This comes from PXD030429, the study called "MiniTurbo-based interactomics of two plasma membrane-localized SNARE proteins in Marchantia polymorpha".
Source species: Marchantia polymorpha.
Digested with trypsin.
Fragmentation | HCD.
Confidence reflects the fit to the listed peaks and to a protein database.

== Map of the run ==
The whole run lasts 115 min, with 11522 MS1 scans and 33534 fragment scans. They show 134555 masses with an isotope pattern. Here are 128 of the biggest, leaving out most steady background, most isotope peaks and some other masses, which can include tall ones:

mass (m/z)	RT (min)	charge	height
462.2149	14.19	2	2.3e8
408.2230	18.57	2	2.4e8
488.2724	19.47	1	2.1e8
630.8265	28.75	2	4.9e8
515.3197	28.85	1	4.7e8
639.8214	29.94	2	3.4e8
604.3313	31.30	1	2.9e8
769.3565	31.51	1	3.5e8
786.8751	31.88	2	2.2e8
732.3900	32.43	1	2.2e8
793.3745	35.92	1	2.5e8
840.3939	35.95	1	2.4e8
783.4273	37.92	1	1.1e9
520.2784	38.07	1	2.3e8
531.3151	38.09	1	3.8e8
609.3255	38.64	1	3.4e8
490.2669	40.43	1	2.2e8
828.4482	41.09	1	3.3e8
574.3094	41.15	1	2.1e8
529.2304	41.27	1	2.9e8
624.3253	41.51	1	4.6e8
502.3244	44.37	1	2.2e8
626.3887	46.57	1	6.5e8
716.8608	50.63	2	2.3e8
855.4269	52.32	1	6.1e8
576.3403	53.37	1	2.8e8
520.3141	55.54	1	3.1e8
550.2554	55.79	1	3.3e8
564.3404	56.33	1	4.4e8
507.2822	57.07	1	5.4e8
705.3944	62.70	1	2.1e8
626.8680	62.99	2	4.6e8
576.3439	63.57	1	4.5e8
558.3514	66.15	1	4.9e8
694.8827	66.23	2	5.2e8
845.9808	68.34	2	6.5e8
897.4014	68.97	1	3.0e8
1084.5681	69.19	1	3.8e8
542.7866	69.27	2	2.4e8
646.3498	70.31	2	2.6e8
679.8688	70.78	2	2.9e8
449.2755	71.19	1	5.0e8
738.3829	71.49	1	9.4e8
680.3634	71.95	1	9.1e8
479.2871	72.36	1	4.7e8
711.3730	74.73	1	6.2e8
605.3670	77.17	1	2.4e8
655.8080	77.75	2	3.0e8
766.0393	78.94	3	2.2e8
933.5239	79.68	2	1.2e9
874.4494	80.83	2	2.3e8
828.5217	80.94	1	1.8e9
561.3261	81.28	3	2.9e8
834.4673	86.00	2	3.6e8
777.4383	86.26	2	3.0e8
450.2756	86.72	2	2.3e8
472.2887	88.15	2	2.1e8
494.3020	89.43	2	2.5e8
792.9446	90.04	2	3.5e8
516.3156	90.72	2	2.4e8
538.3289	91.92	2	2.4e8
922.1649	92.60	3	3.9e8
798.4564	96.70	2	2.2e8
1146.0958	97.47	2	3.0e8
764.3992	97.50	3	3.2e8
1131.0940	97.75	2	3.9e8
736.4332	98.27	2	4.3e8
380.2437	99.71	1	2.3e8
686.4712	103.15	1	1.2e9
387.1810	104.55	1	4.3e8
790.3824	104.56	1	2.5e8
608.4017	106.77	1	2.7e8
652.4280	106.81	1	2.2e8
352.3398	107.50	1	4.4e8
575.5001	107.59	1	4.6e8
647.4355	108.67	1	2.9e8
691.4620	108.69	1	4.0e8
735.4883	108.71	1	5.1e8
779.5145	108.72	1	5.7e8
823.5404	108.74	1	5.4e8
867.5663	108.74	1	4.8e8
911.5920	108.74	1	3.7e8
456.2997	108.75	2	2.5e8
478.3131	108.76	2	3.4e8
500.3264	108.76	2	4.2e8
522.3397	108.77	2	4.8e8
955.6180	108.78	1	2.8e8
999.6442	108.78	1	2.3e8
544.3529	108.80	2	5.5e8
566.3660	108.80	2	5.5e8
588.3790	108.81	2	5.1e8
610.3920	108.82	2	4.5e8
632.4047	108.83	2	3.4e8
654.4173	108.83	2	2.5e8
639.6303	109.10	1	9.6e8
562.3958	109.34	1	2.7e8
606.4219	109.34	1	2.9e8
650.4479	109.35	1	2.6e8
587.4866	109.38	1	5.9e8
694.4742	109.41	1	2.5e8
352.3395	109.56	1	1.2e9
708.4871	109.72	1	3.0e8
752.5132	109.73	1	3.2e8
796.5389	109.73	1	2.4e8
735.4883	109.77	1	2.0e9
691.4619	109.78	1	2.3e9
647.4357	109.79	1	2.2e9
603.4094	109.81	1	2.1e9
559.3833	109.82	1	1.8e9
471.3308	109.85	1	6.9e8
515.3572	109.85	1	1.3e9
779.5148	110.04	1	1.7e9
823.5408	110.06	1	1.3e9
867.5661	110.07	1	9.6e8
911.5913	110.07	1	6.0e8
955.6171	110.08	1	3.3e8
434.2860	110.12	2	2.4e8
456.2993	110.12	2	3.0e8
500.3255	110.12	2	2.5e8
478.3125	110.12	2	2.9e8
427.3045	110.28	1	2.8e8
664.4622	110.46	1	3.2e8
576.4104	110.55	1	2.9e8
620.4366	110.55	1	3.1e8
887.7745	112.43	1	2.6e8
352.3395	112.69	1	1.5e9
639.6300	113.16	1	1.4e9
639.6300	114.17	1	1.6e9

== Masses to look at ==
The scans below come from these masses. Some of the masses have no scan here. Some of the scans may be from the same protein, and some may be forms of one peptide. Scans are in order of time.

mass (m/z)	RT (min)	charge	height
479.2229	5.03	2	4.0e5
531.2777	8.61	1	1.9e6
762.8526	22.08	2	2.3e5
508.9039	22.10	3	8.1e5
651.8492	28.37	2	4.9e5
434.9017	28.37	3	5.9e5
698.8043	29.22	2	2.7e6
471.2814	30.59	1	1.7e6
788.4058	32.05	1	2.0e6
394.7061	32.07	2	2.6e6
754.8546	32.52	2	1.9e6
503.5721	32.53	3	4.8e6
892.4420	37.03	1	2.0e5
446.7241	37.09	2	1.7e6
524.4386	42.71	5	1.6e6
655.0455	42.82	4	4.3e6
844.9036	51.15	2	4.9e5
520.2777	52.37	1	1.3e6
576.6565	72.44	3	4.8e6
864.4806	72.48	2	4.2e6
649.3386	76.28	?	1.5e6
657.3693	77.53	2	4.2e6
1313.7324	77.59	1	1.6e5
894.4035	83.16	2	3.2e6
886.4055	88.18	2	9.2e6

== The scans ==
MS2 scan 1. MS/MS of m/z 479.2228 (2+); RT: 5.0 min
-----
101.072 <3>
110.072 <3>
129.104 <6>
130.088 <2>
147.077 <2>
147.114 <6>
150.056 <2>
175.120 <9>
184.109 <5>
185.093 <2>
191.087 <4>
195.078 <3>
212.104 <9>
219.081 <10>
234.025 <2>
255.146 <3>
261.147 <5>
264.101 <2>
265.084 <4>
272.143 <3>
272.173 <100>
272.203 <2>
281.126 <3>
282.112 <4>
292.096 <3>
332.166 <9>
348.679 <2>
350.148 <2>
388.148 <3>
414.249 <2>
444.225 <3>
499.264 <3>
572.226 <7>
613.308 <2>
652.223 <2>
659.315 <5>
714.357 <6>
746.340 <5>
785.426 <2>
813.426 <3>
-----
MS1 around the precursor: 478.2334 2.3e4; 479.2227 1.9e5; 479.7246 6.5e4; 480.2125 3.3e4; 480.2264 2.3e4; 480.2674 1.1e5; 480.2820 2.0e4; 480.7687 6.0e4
Fragment assignments: 175.120 (y1 +R); 272.173 (y2 +P); 444.225 (y4 +GD); 659.315 (y6 +SQ); 212.104 (b2 +NP); 255.146 (y2-17); 195.078 (b2-17); 281.126 (b3-18); 282.112 (b3-17); 184.109 (a2); 185.093 (int. PS); 388.148 (int. SQGD); 101.072 (imm(Q))
Best match: NPSSQGDPR
How sure: very strong, 99%
Source protein: Lunapark zinc ribbon domain-containing protein (AXG93_3217s1540, A0A176VWK3)

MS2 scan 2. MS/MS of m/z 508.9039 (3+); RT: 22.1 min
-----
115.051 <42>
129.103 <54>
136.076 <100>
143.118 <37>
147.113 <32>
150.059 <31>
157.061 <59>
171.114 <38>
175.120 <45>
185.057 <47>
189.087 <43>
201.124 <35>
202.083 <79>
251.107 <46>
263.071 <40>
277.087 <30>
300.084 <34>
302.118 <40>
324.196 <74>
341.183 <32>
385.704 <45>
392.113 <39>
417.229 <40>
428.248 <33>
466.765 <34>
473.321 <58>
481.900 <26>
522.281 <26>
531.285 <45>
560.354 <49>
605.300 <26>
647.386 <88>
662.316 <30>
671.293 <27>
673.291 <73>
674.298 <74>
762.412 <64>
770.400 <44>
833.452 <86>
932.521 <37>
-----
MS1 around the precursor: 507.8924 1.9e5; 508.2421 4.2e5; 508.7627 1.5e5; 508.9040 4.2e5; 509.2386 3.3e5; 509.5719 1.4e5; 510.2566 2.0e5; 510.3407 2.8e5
Fragment assignments: 147.113 (y1 +K); 473.321 (y4 +GIR); 560.354 (y5 +S); 647.386 (y6 +S); 324.196 (y6^2+); 762.412 (y7 +D); 833.452 (y8 +A); 417.229 (y8^2+); 932.521 (y9 +V); 466.765 (y9^2+); 531.285 (y10^2+ +E); 662.316 (y12^2+ +DM[+15.9949]); 202.083 (b2 +SN); 129.103 (y1-18); 522.281 (y10-18^2+); 185.057 (b2-17); 300.084 (b3-17); 143.118 (int. VA-28); 171.114 (int. VA); 263.071 (int. DM[+15.9949]); 277.087 (int. M[+15.9949]E); 392.113 (int. DM[+15.9949]E)
Best match: SNDM[+15.9949]EVADSSGIRK
How sure: very strong, 99%
Source protein: Lunapark zinc ribbon domain-containing protein (AXG93_3217s1540, A0A176VWK3)

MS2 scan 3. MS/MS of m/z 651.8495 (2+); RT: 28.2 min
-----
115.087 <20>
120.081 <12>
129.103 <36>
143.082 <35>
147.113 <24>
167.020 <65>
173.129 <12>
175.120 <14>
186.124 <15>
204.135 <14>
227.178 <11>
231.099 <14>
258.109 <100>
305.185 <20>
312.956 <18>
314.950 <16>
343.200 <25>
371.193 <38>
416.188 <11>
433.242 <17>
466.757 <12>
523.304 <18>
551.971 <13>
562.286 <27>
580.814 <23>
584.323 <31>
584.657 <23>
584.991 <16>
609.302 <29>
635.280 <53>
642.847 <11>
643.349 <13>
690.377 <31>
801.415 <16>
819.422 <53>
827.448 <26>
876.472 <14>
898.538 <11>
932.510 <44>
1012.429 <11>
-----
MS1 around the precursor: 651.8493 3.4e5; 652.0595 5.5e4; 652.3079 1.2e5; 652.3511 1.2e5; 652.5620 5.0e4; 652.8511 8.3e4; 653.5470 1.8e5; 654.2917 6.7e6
Fragment assignments: 147.113 (y1 +K); 204.135 (y2 +G); 305.185 (y3 +T); 433.242 (y4 +Q); 562.286 (y5 +E); 690.377 (y6 +K); 819.422 (y7 +E); 932.510 (y8 +L); 466.757 (y8^2+); 523.304 (y9^2+ +L); 580.814 (y10^2+ +D); 143.082 (b2 +AA); 258.109 (b3 +D); 371.193 (b4 +L); 129.103 (y1-18); 186.124 (y2-18); 801.415 (y7-18); 115.087 (a2); 343.200 (a4); 642.847 (precursor-18^2+); 227.178 (int. LL); 643.349 (precursor-18^2+ isotope)
Best match: AADLLEKEQTGK
How sure: very strong, 99%
Source protein: Lunapark zinc ribbon domain-containing protein (AXG93_3217s1540, A0A176VWK3)

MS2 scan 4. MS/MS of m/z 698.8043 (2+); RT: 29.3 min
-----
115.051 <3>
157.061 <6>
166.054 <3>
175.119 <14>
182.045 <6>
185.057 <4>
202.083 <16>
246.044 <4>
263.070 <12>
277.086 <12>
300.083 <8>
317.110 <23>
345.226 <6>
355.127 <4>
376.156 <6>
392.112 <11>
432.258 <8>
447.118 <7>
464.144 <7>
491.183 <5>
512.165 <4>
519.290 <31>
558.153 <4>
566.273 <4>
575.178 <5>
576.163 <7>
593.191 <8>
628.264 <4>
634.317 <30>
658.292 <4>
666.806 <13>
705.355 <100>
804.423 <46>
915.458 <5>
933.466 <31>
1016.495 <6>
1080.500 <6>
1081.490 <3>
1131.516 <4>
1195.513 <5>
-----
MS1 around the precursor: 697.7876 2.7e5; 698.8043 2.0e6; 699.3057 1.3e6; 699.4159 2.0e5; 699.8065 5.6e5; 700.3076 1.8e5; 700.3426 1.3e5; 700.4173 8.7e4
Compared with scan 2, this peptide measures about 128.10 Da lighter. Recurring here: scan 2's b2. Moved by the same mass: scan 2's y4 to 345.226 (y3 here), y5 to 432.258 (y4 here), y6 to 519.290 (y5 here), y7 to 634.317 (y6 here), y8 to 705.355 (y7 here).
Fragment assignments: 175.119 (y1 +R); 345.226 (y3 +GI); 432.258 (y4 +S); 519.290 (y5 +S); 634.317 (y6 +D); 705.355 (y7 +A); 804.423 (y8 +V); 933.466 (y9 +E); 1080.500 (y10 +M[+15.9949]); 202.083 (b2 +SN); 317.110 (b3 +D); 464.144 (b4 +M[+15.9949]); 593.191 (b5 +E); 915.458 (y9-18); 185.057 (b2-17); 300.083 (b3-17); 447.118 (b4-17); 575.178 (b5-18); 576.163 (b5-17); 666.806 (precursor-64^2+); 263.070 (int. DM[+15.9949]); 277.086 (int. M[+15.9949]E); 376.156 (int. M[+15.9949]EV); 392.112 (int. DM[+15.9949]E); 491.183 (int. DM[+15.9949]EV)
Best match: SNDM[+15.9949]EVADSSGIR
How sure: very strong, 99%
Source protein: Lunapark zinc ribbon domain-containing protein (AXG93_3217s1540, A0A176VWK3)

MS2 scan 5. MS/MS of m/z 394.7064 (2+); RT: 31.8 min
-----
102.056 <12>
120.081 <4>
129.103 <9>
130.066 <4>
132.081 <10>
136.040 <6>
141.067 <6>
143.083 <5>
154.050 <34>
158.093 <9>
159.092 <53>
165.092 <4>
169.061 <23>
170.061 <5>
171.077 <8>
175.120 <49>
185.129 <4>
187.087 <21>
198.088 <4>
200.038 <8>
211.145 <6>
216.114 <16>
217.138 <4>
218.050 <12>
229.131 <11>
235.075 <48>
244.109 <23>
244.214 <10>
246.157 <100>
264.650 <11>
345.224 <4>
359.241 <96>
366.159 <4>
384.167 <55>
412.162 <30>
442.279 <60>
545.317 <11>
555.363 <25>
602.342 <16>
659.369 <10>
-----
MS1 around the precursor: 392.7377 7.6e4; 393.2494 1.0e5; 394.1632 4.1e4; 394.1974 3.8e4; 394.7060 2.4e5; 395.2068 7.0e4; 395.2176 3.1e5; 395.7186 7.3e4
Fragment assignments: 175.120 (y1 +R); 246.157 (y2 +A); 359.241 (y3 +I); 545.317 (y4 +W); 602.342 (y5 +G); 659.369 (y6 +G); 158.093 (y1-17); 229.131 (y2-17); 264.650 (y4-17^2+); 169.061 (b2-18); 412.162 (b4-18); 102.056 (a1); 185.129 (int. IA); 216.114 (int. GW-28); 244.109 (int. GW); 159.092 (imm(W))
Best match: EGGWIAR
How sure: very strong, 99%
Source protein: Lunapark zinc ribbon domain-containing protein (AXG93_3217s1540, A0A176VWK3)

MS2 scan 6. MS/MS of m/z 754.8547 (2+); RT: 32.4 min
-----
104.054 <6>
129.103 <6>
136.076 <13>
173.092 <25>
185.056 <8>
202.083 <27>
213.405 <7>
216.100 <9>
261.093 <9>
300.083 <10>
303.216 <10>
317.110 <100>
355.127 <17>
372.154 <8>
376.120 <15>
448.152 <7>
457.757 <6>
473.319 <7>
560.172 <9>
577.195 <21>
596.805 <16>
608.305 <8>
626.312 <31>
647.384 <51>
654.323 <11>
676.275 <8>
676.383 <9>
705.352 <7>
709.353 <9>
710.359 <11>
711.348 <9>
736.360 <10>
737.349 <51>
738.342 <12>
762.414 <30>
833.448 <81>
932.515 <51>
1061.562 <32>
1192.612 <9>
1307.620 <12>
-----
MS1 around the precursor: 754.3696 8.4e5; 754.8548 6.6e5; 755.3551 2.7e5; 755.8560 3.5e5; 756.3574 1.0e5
Compared with scan 2, the neutral mass is about 16.00 Da lighter. Shared peaks include that scan's b2, y4, y6, y7, y8 and y9. Shifted by that mass, divided by the ion's charge: that scan's y12^2+ to 654.323.
Fragment assignments: 303.216 (y2 +RK); 473.319 (y4 +GI); 647.384 (y6 +SS); 762.414 (y7 +D); 833.448 (y8 +A); 932.515 (y9 +V); 1061.562 (y10 +E); 1192.612 (y11 +M); 596.805 (y11^2+); 1307.620 (y12 +D); 654.323 (y12^2+); 711.348 (y13^2+ +N); 202.083 (b2 +SN); 317.110 (b3 +D); 448.152 (b4 +M); 577.195 (b5 +E); 129.103 (y1-18); 457.757 (y9-18^2+); 185.056 (b2-17); 300.083 (b3-17); 560.172 (b5-17); 261.093 (int. ME); 376.120 (int. DME); 104.054 (imm(M))
Best match: SNDMEVADSSGIRK
How sure: very strong, 99%
Source protein: Lunapark zinc ribbon domain-containing protein (AXG93_3217s1540, A0A176VWK3)

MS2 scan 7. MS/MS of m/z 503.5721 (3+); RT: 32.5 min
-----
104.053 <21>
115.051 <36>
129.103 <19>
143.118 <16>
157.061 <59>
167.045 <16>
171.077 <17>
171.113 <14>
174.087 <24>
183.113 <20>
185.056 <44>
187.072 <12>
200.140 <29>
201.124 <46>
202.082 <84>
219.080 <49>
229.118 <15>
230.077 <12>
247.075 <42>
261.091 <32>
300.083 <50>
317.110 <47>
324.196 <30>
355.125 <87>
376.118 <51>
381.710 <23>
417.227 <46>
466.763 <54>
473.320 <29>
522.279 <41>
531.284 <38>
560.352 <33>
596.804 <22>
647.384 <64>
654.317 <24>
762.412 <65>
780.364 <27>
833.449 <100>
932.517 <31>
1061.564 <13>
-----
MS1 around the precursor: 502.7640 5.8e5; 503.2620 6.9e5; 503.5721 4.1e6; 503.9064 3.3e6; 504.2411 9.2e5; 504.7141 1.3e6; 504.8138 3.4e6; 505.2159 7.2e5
Same neutral mass as scan 6, in a different charge state and at about the same time. Recurring here: scan 6's y4, y6, y7, y8, y9, y10, y11^2+ and y12^2+.
Fragment assignments: 473.320 (y4); 560.352 (y5 +S); 647.384 (y6 +S); 324.196 (y6^2+); 762.412 (y7 +D); 381.710 (y7^2+); 833.449 (y8 +A); 417.227 (y8^2+); 932.517 (y9 +V); 466.763 (y9^2+); 1061.564 (y10 +E); 531.284 (y10^2+); 596.804 (y11^2+ +M); 654.317 (y12^2+ +D); 202.082 (b2 +SN); 317.110 (b3 +D); 129.103 (y1-18); 200.140 (y3-17^2+); 522.279 (y10-18^2+); 185.056 (b2-17); 300.083 (b3-17); 174.087 (a2); 143.118 (int. VA-28); 171.113 (int. VA); 187.072 (int. AD); 201.124 (int. EV-28); 219.080 (int. DM-28); 229.118 (int. EV); 230.077 (int. ND); 247.075 (int. DM); 261.091 (int. ME); 376.118 (int. DME); 104.053 (imm(M))
Best match: SNDMEVADSSGIRK
How sure: very strong, 99%
Source protein: Lunapark zinc ribbon domain-containing protein (AXG93_3217s1540, A0A176VWK3)

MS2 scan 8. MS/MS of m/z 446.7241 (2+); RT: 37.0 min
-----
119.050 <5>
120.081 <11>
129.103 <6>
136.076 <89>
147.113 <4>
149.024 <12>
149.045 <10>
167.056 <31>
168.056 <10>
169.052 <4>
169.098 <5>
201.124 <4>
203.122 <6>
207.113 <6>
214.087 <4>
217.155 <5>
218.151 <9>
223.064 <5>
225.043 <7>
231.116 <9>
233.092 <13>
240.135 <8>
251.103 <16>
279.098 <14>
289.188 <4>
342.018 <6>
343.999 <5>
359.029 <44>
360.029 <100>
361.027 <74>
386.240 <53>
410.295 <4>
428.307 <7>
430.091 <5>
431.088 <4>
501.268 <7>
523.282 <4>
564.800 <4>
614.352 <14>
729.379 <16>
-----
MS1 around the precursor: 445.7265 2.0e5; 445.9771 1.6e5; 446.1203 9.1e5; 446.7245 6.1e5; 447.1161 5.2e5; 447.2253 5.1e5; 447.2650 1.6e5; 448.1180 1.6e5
Fragment assignments: 147.113 (y1 +K); 218.151 (y2 +A); 289.188 (y3 +A); 386.240 (y4 +P); 501.268 (y5 +D); 614.352 (y6 +L); 729.379 (y7 +D); 279.098 (b2 +YD); 129.103 (y1-18); 201.124 (y2-17); 251.103 (a2); 240.135 (int. PAA); 136.076 (imm(Y))
Best match: YDLDPAAK
How sure: very strong, 99%
Source protein: Lunapark zinc ribbon domain-containing protein (AXG93_3217s1540, A0A176VWK3)

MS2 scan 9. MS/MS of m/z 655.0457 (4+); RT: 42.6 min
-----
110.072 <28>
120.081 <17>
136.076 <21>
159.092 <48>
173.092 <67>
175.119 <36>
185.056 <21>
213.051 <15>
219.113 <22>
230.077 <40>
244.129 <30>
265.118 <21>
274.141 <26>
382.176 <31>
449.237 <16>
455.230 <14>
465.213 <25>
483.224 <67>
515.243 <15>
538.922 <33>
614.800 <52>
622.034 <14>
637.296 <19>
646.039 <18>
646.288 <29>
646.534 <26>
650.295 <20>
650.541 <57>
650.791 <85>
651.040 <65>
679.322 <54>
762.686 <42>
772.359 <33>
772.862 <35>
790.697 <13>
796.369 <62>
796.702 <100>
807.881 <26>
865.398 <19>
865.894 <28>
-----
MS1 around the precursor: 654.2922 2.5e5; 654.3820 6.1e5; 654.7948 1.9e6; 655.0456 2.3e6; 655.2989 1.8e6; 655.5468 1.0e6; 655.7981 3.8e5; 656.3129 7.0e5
Fragment assignments: 175.119 (y1 +R); 449.237 (y3 +HH); 614.800 (y9^2+); 679.322 (y10^2+ +E); 772.359 (y11^2+ +W); 515.243 (y11^3+); 807.881 (y12^2+ +A); 538.922 (y12^3+); 865.398 (y13^2+ +D); 762.686 (y18^3+); 796.369 (y19^3+ +T); 230.077 (b2 +DN); 213.051 (b2-17); 650.295 (precursor-18^4+); 650.541 (precursor-17^4+); 110.072 (imm(H)); 159.092 (imm(W)); 650.791 (precursor-17^4+ isotope); 651.040 (precursor-17^4+ 2nd isotope); 772.862 (y11^2+ isotope); 796.702 (y19^3+ isotope); 865.894 (y13^2+ isotope)
Best match: DNTGDRDIDAWEHEREVEHHR via the M+1 peak
How sure: strong, 90%
Source protein: Lunapark zinc ribbon domain-containing protein (AXG93_3217s1540, A0A176VWK3)

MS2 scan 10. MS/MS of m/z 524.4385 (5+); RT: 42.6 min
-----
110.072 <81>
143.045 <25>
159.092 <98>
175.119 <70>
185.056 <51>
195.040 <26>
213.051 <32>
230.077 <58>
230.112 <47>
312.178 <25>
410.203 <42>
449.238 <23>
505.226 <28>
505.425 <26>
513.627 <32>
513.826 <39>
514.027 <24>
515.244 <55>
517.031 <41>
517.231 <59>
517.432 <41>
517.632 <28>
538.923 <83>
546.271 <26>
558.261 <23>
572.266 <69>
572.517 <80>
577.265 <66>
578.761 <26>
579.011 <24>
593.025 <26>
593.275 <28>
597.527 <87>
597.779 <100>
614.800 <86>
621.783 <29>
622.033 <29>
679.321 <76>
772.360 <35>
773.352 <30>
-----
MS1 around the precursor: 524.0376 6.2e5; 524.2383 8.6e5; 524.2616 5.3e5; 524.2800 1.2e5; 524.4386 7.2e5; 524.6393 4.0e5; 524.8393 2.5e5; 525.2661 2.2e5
Fragment assignments: 175.119 (y1 +R); 312.178 (y2 +H); 449.238 (y3 +H); 546.271 (y8^2+); 614.800 (y9^2+ +H); 410.203 (y9^3+); 679.321 (y10^2+ +E); 772.360 (y11^2+ +W); 515.244 (y11^3+); 538.923 (y12^3+ +A); 577.265 (y13^3+ +D); 230.077 (b2 +DN); 213.051 (b2-17); 110.072 (imm(H)); 159.092 (imm(W))
Best match: DNTGDRDIDAWEHEREVEHHR via the M+2 peak
How sure: very strong, 99%
Source protein: Lunapark zinc ribbon domain-containing protein (AXG93_3217s1540, A0A176VWK3)

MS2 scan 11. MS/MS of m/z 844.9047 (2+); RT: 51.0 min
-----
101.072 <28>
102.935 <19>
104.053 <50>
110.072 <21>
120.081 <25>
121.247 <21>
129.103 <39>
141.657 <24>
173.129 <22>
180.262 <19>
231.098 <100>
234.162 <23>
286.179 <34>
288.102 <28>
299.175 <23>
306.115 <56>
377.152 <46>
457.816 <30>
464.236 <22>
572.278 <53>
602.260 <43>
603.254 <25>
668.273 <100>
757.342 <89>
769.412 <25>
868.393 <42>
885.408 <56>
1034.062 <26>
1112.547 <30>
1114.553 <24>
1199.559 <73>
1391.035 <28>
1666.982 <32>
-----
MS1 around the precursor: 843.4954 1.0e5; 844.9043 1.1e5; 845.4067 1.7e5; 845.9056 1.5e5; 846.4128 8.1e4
Fragment assignments: 231.098 (y2 +PD); 572.278 (y5 +GRQ); 885.408 (y8 +QGQ); 1112.547 (y10 +NL); 1199.559 (y11 +S); 306.115 (b3 +SSM); 377.152 (b4 +A); 868.393 (y8-17); 288.102 (b3-18); 101.072 (imm(Q)); 104.053 (imm(M))
Best match: SSMALSNLQGQGRQPD
How sure: strong, 90%
Source protein: Lunapark zinc ribbon domain-containing protein (AXG93_3217s1540, A0A176VWK3)

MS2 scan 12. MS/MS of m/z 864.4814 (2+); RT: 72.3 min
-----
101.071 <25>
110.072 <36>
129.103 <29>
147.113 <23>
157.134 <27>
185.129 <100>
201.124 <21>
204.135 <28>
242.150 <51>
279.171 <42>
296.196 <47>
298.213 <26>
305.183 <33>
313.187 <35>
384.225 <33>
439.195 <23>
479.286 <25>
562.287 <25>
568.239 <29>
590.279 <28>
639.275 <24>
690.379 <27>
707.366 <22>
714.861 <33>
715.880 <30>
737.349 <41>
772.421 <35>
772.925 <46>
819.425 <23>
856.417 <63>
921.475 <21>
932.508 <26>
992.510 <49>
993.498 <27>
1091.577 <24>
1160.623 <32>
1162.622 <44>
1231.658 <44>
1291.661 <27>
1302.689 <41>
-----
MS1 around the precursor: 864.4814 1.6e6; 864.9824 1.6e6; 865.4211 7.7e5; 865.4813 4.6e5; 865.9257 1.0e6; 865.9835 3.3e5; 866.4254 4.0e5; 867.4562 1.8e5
Compared with scan 3, this peptide measures about 425.26 Da heavier. The peaks in common include that scan's y1, y2, y3, y5, y6, y7 and y8.
Fragment assignments: 147.113 (y1 +K); 204.135 (y2 +G); 305.183 (y3 +T); 562.287 (y5 +EQ); 690.379 (y6 +K); 819.425 (y7 +E); 932.508 (y8 +L); 1160.623 (y10 +DL); 1231.658 (y11 +A); 1302.689 (y12 +A); 715.880 (y13^2+ +Q); 772.421 (y14^2+ +L); 185.129 (b2 +IA); 298.213 (b3 +L); 129.103 (y1-18); 707.366 (y13-17^2+); 157.134 (a2); 313.187 (int. ALQ); 384.225 (int. ALQA); 101.071 (imm(Q)); 772.925 (y14^2+ isotope)
Best match: IALQAADLLEKEQTGK
How sure: very strong, 99%
Source protein: Lunapark zinc ribbon domain-containing protein (AXG93_3217s1540, A0A176VWK3)
Likely also present: ETAHEAVAAIFGQEEK [z=2] - 439.195 (b4); 568.239 (b5); 590.279 (y5); 639.275 (b6); 737.349 (y6); 921.475 (y8); 992.510 (y9); 993.498 (b10); 1091.577 (y10); 1291.661 (y12)

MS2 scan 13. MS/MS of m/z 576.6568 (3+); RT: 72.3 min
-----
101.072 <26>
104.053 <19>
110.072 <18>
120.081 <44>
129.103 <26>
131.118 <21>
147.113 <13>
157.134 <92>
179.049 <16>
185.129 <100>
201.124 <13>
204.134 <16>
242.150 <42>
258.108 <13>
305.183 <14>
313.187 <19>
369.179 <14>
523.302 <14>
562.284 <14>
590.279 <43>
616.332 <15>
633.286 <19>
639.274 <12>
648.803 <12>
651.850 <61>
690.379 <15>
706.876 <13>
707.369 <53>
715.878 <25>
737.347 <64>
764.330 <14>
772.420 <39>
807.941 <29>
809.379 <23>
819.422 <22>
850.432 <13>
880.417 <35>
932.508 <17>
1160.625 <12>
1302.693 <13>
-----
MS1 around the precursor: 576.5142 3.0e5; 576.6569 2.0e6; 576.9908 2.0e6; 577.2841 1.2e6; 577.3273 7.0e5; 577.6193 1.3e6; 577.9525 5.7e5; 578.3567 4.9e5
Same neutral mass as scan 12, at another charge and at about the same time. Recurring here: that scan's y5, y6, y7, y8, y10, y12, y13^2+ and y14^2+.
Fragment assignments: 147.113 (y1 +K); 204.134 (y2 +G); 305.183 (y3 +T); 562.284 (y5 +EQ); 690.379 (y6 +K); 819.422 (y7 +E); 932.508 (y8 +L); 523.302 (y9^2+ +L); 1160.625 (y10 +D); 616.332 (y11^2+ +A); 1302.693 (y12 +A); 651.850 (y12^2+); 715.878 (y13^2+ +Q); 772.420 (y14^2+ +L); 807.941 (y15^2+ +A); 185.129 (b2 +IA); 129.103 (y1-18); 706.876 (y13-18^2+); 707.369 (y13-17^2+); 157.134 (a2); 242.150 (int. LQ); 258.108 (int. EQ); 313.187 (int. ALQ); 101.072 (imm(Q))
Best match: IALQAADLLEKEQTGK
How sure: very strong, 99%
Source protein: Lunapark zinc ribbon domain-containing protein (AXG93_3217s1540, A0A176VWK3)

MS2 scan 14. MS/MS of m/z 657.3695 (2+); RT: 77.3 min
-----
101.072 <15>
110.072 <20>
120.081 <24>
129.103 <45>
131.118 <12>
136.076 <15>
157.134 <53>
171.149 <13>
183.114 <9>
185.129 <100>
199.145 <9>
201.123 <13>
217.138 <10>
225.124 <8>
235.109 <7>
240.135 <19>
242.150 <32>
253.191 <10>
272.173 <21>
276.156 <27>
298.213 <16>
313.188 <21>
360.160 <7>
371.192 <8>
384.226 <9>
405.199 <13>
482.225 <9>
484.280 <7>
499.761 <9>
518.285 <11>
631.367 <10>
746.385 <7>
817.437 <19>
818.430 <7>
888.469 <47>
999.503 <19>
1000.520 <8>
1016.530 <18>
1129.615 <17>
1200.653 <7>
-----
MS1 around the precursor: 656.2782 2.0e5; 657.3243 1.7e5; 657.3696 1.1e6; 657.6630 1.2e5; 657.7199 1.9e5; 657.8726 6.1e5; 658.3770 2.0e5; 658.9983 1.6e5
Relative to scan 12, the neutral mass is about 414.22 Da lighter. Shared peaks include that scan's b2 and b3. Moved by the same mass: that scan's y6 to 276.156 (y2 here), y7 to 405.199 (y3 here), y8 to 518.285 (y4 here), y11 to 817.437 (y7 here), y12 to 888.469 (y8 here).
Fragment assignments: 276.156 (y2 +KE); 405.199 (y3 +E); 518.285 (y4 +L); 631.367 (y5 +L); 817.437 (y7 +AD); 888.469 (y8 +A); 1016.530 (y9 +Q); 1129.615 (y10 +L); 1200.653 (y11 +A); 185.129 (b2 +IA); 298.213 (b3 +L); 999.503 (y9-17); 499.761 (y9-18^2+); 157.134 (a2); 242.150 (int. LQ); 313.188 (int. ALQ); 371.192 (int. AADL); 384.226 (int. ALQA); 101.072 (imm(Q))
Best match: IALQAADLLEKE
How sure: very strong, 99%
Source protein: Lunapark zinc ribbon domain-containing protein (AXG93_3217s1540, A0A176VWK3)

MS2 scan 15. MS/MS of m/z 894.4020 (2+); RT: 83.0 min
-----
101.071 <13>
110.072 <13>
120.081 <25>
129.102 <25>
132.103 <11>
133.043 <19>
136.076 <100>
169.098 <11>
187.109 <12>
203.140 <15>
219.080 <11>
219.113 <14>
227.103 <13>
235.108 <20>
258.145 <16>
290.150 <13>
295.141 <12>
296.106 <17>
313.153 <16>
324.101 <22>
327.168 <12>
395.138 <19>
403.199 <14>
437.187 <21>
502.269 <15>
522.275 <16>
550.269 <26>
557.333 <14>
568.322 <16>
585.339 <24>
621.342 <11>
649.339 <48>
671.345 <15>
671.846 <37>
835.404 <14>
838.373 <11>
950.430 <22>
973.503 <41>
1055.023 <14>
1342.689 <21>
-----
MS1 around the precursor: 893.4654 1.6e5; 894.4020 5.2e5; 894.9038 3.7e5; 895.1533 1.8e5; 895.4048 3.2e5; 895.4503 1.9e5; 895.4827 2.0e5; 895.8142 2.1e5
Fragment assignments: 132.103 (y1 +L); 203.140 (y2 +A); 838.373 (y7); 219.113 (b2 +FA); 290.150 (b3 +A); 437.187 (b4 +M[+15.9949]); 550.269 (b5 +L); 649.339 (b6 +V); 835.404 (b8 +GE); 950.430 (b9 +D); 585.339 (b6-64); 522.275 (a5); 621.342 (a6); 295.141 (int. PSQ-18); 313.153 (int. PSQ); 395.138 (int. C[+57.0215]YA); 403.199 (int. AAM[+15.9949]L); 101.071 (imm(Q)); 120.081 (imm(F)); 133.043 (imm(C(cam))); 136.076 (imm(Y))
Best match: FAAM[+15.9949]LVGEDPSQC[+57.0215]YAL
How sure: very strong, 99%
Source protein: Lunapark zinc ribbon domain-containing protein (AXG93_3217s1540, A0A176VWK3)

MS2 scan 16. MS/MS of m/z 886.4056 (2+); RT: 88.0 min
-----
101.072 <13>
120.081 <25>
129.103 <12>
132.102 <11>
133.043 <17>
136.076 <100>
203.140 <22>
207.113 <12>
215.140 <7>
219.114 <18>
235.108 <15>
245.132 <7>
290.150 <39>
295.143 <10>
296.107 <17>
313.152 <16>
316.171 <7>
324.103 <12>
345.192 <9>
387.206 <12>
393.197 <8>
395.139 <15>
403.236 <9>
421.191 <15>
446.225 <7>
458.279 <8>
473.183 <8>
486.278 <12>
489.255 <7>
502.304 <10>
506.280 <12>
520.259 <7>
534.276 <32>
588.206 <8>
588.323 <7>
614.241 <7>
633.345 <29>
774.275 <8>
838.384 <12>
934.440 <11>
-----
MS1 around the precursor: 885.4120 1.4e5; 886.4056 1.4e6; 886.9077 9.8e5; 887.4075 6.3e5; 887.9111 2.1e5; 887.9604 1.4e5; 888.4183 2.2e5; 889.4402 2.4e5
Against scan 15, this peptide measures about 15.99 Da lighter. Recurring here: that scan's b2, b3, y1, y2 and y7. Shifted by that mass: that scan's b4 to 421.191, b5 to 534.276, b6 to 633.345, b9 to 934.440.
Fragment assignments: 132.102 (y1 +L); 203.140 (y2 +A); 838.384 (y7); 219.114 (b2 +FA); 290.150 (b3 +A); 421.191 (b4 +M); 534.276 (b5 +L); 633.345 (b6 +V); 934.440 (b9 +GED); 393.197 (a4); 506.280 (a5); 207.113 (int. YA-28); 235.108 (int. YA); 245.132 (int. ML); 295.143 (int. PSQ-18); 296.107 (int. C[+57.0215]Y-28); 313.152 (int. PSQ); 316.171 (int. AML); 324.103 (int. C[+57.0215]Y); 387.206 (int. AAML); 395.139 (int. C[+57.0215]YA); 473.183 (int. PSQC[+57.0215]); 101.072 (imm(Q)); 120.081 (imm(F)); 133.043 (imm(C(cam))); 136.076 (imm(Y))
Best match: FAAMLVGEDPSQC[+57.0215]YAL
How sure: very strong, 99%
Source protein: Lunapark zinc ribbon domain-containing protein (AXG93_3217s1540, A0A176VWK3)

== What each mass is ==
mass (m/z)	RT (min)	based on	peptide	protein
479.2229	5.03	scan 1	NPSSQGDPR	Lunapark zinc ribbon domain-containing protein (A0A176VWK3)
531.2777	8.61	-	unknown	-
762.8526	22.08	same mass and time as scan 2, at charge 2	SNDM[+15.9949]EVADSSGIRK	Lunapark zinc ribbon domain-containing protein (A0A176VWK3)
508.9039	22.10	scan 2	SNDM[+15.9949]EVADSSGIRK	Lunapark zinc ribbon domain-containing protein (A0A176VWK3)
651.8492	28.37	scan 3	AADLLEKEQTGK	Lunapark zinc ribbon domain-containing protein (A0A176VWK3)
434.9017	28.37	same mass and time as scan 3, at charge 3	AADLLEKEQTGK	Lunapark zinc ribbon domain-containing protein (A0A176VWK3)
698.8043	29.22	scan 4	SNDM[+15.9949]EVADSSGIR	Lunapark zinc ribbon domain-containing protein (A0A176VWK3)
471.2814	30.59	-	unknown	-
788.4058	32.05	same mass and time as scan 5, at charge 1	EGGWIAR	Lunapark zinc ribbon domain-containing protein (A0A176VWK3)
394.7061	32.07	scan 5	EGGWIAR	Lunapark zinc ribbon domain-containing protein (A0A176VWK3)
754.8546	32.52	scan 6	SNDMEVADSSGIRK	Lunapark zinc ribbon domain-containing protein (A0A176VWK3)
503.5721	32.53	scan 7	SNDMEVADSSGIRK	Lunapark zinc ribbon domain-containing protein (A0A176VWK3)
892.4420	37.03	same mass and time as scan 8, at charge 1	YDLDPAAK	Lunapark zinc ribbon domain-containing protein (A0A176VWK3)
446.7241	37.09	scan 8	YDLDPAAK	Lunapark zinc ribbon domain-containing protein (A0A176VWK3)
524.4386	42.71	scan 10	DNTGDRDIDAWEHEREVEHHR via the M+2 peak	Lunapark zinc ribbon domain-containing protein (A0A176VWK3)
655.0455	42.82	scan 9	DNTGDRDIDAWEHEREVEHHR via the M+1 peak	Lunapark zinc ribbon domain-containing protein (A0A176VWK3)
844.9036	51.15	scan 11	SSMALSNLQGQGRQPD	Lunapark zinc ribbon domain-containing protein (A0A176VWK3)
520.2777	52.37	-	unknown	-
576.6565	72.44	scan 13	IALQAADLLEKEQTGK	Lunapark zinc ribbon domain-containing protein (A0A176VWK3)
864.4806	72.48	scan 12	IALQAADLLEKEQTGK	Lunapark zinc ribbon domain-containing protein (A0A176VWK3)
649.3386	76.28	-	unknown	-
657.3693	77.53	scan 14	IALQAADLLEKE	Lunapark zinc ribbon domain-containing protein (A0A176VWK3)
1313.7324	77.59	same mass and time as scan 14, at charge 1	IALQAADLLEKE	Lunapark zinc ribbon domain-containing protein (A0A176VWK3)
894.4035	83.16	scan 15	FAAM[+15.9949]LVGEDPSQC[+57.0215]YAL	Lunapark zinc ribbon domain-containing protein (A0A176VWK3)
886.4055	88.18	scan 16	FAAMLVGEDPSQC[+57.0215]YAL	Lunapark zinc ribbon domain-containing protein (A0A176VWK3)

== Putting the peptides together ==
- Scans 1, 2, 3, 4, 5, 6, 7, 8, 9, 10, 11, 12, 13, 14, 15 and 16: 11 peptides of Lunapark zinc ribbon domain-containing protein (AXG93_3217s1540, A0A176VWK3). These scans cover residues 181-188, 207-222, 229-242, 245-269, 277-297 and 302-324 of its 425 residues.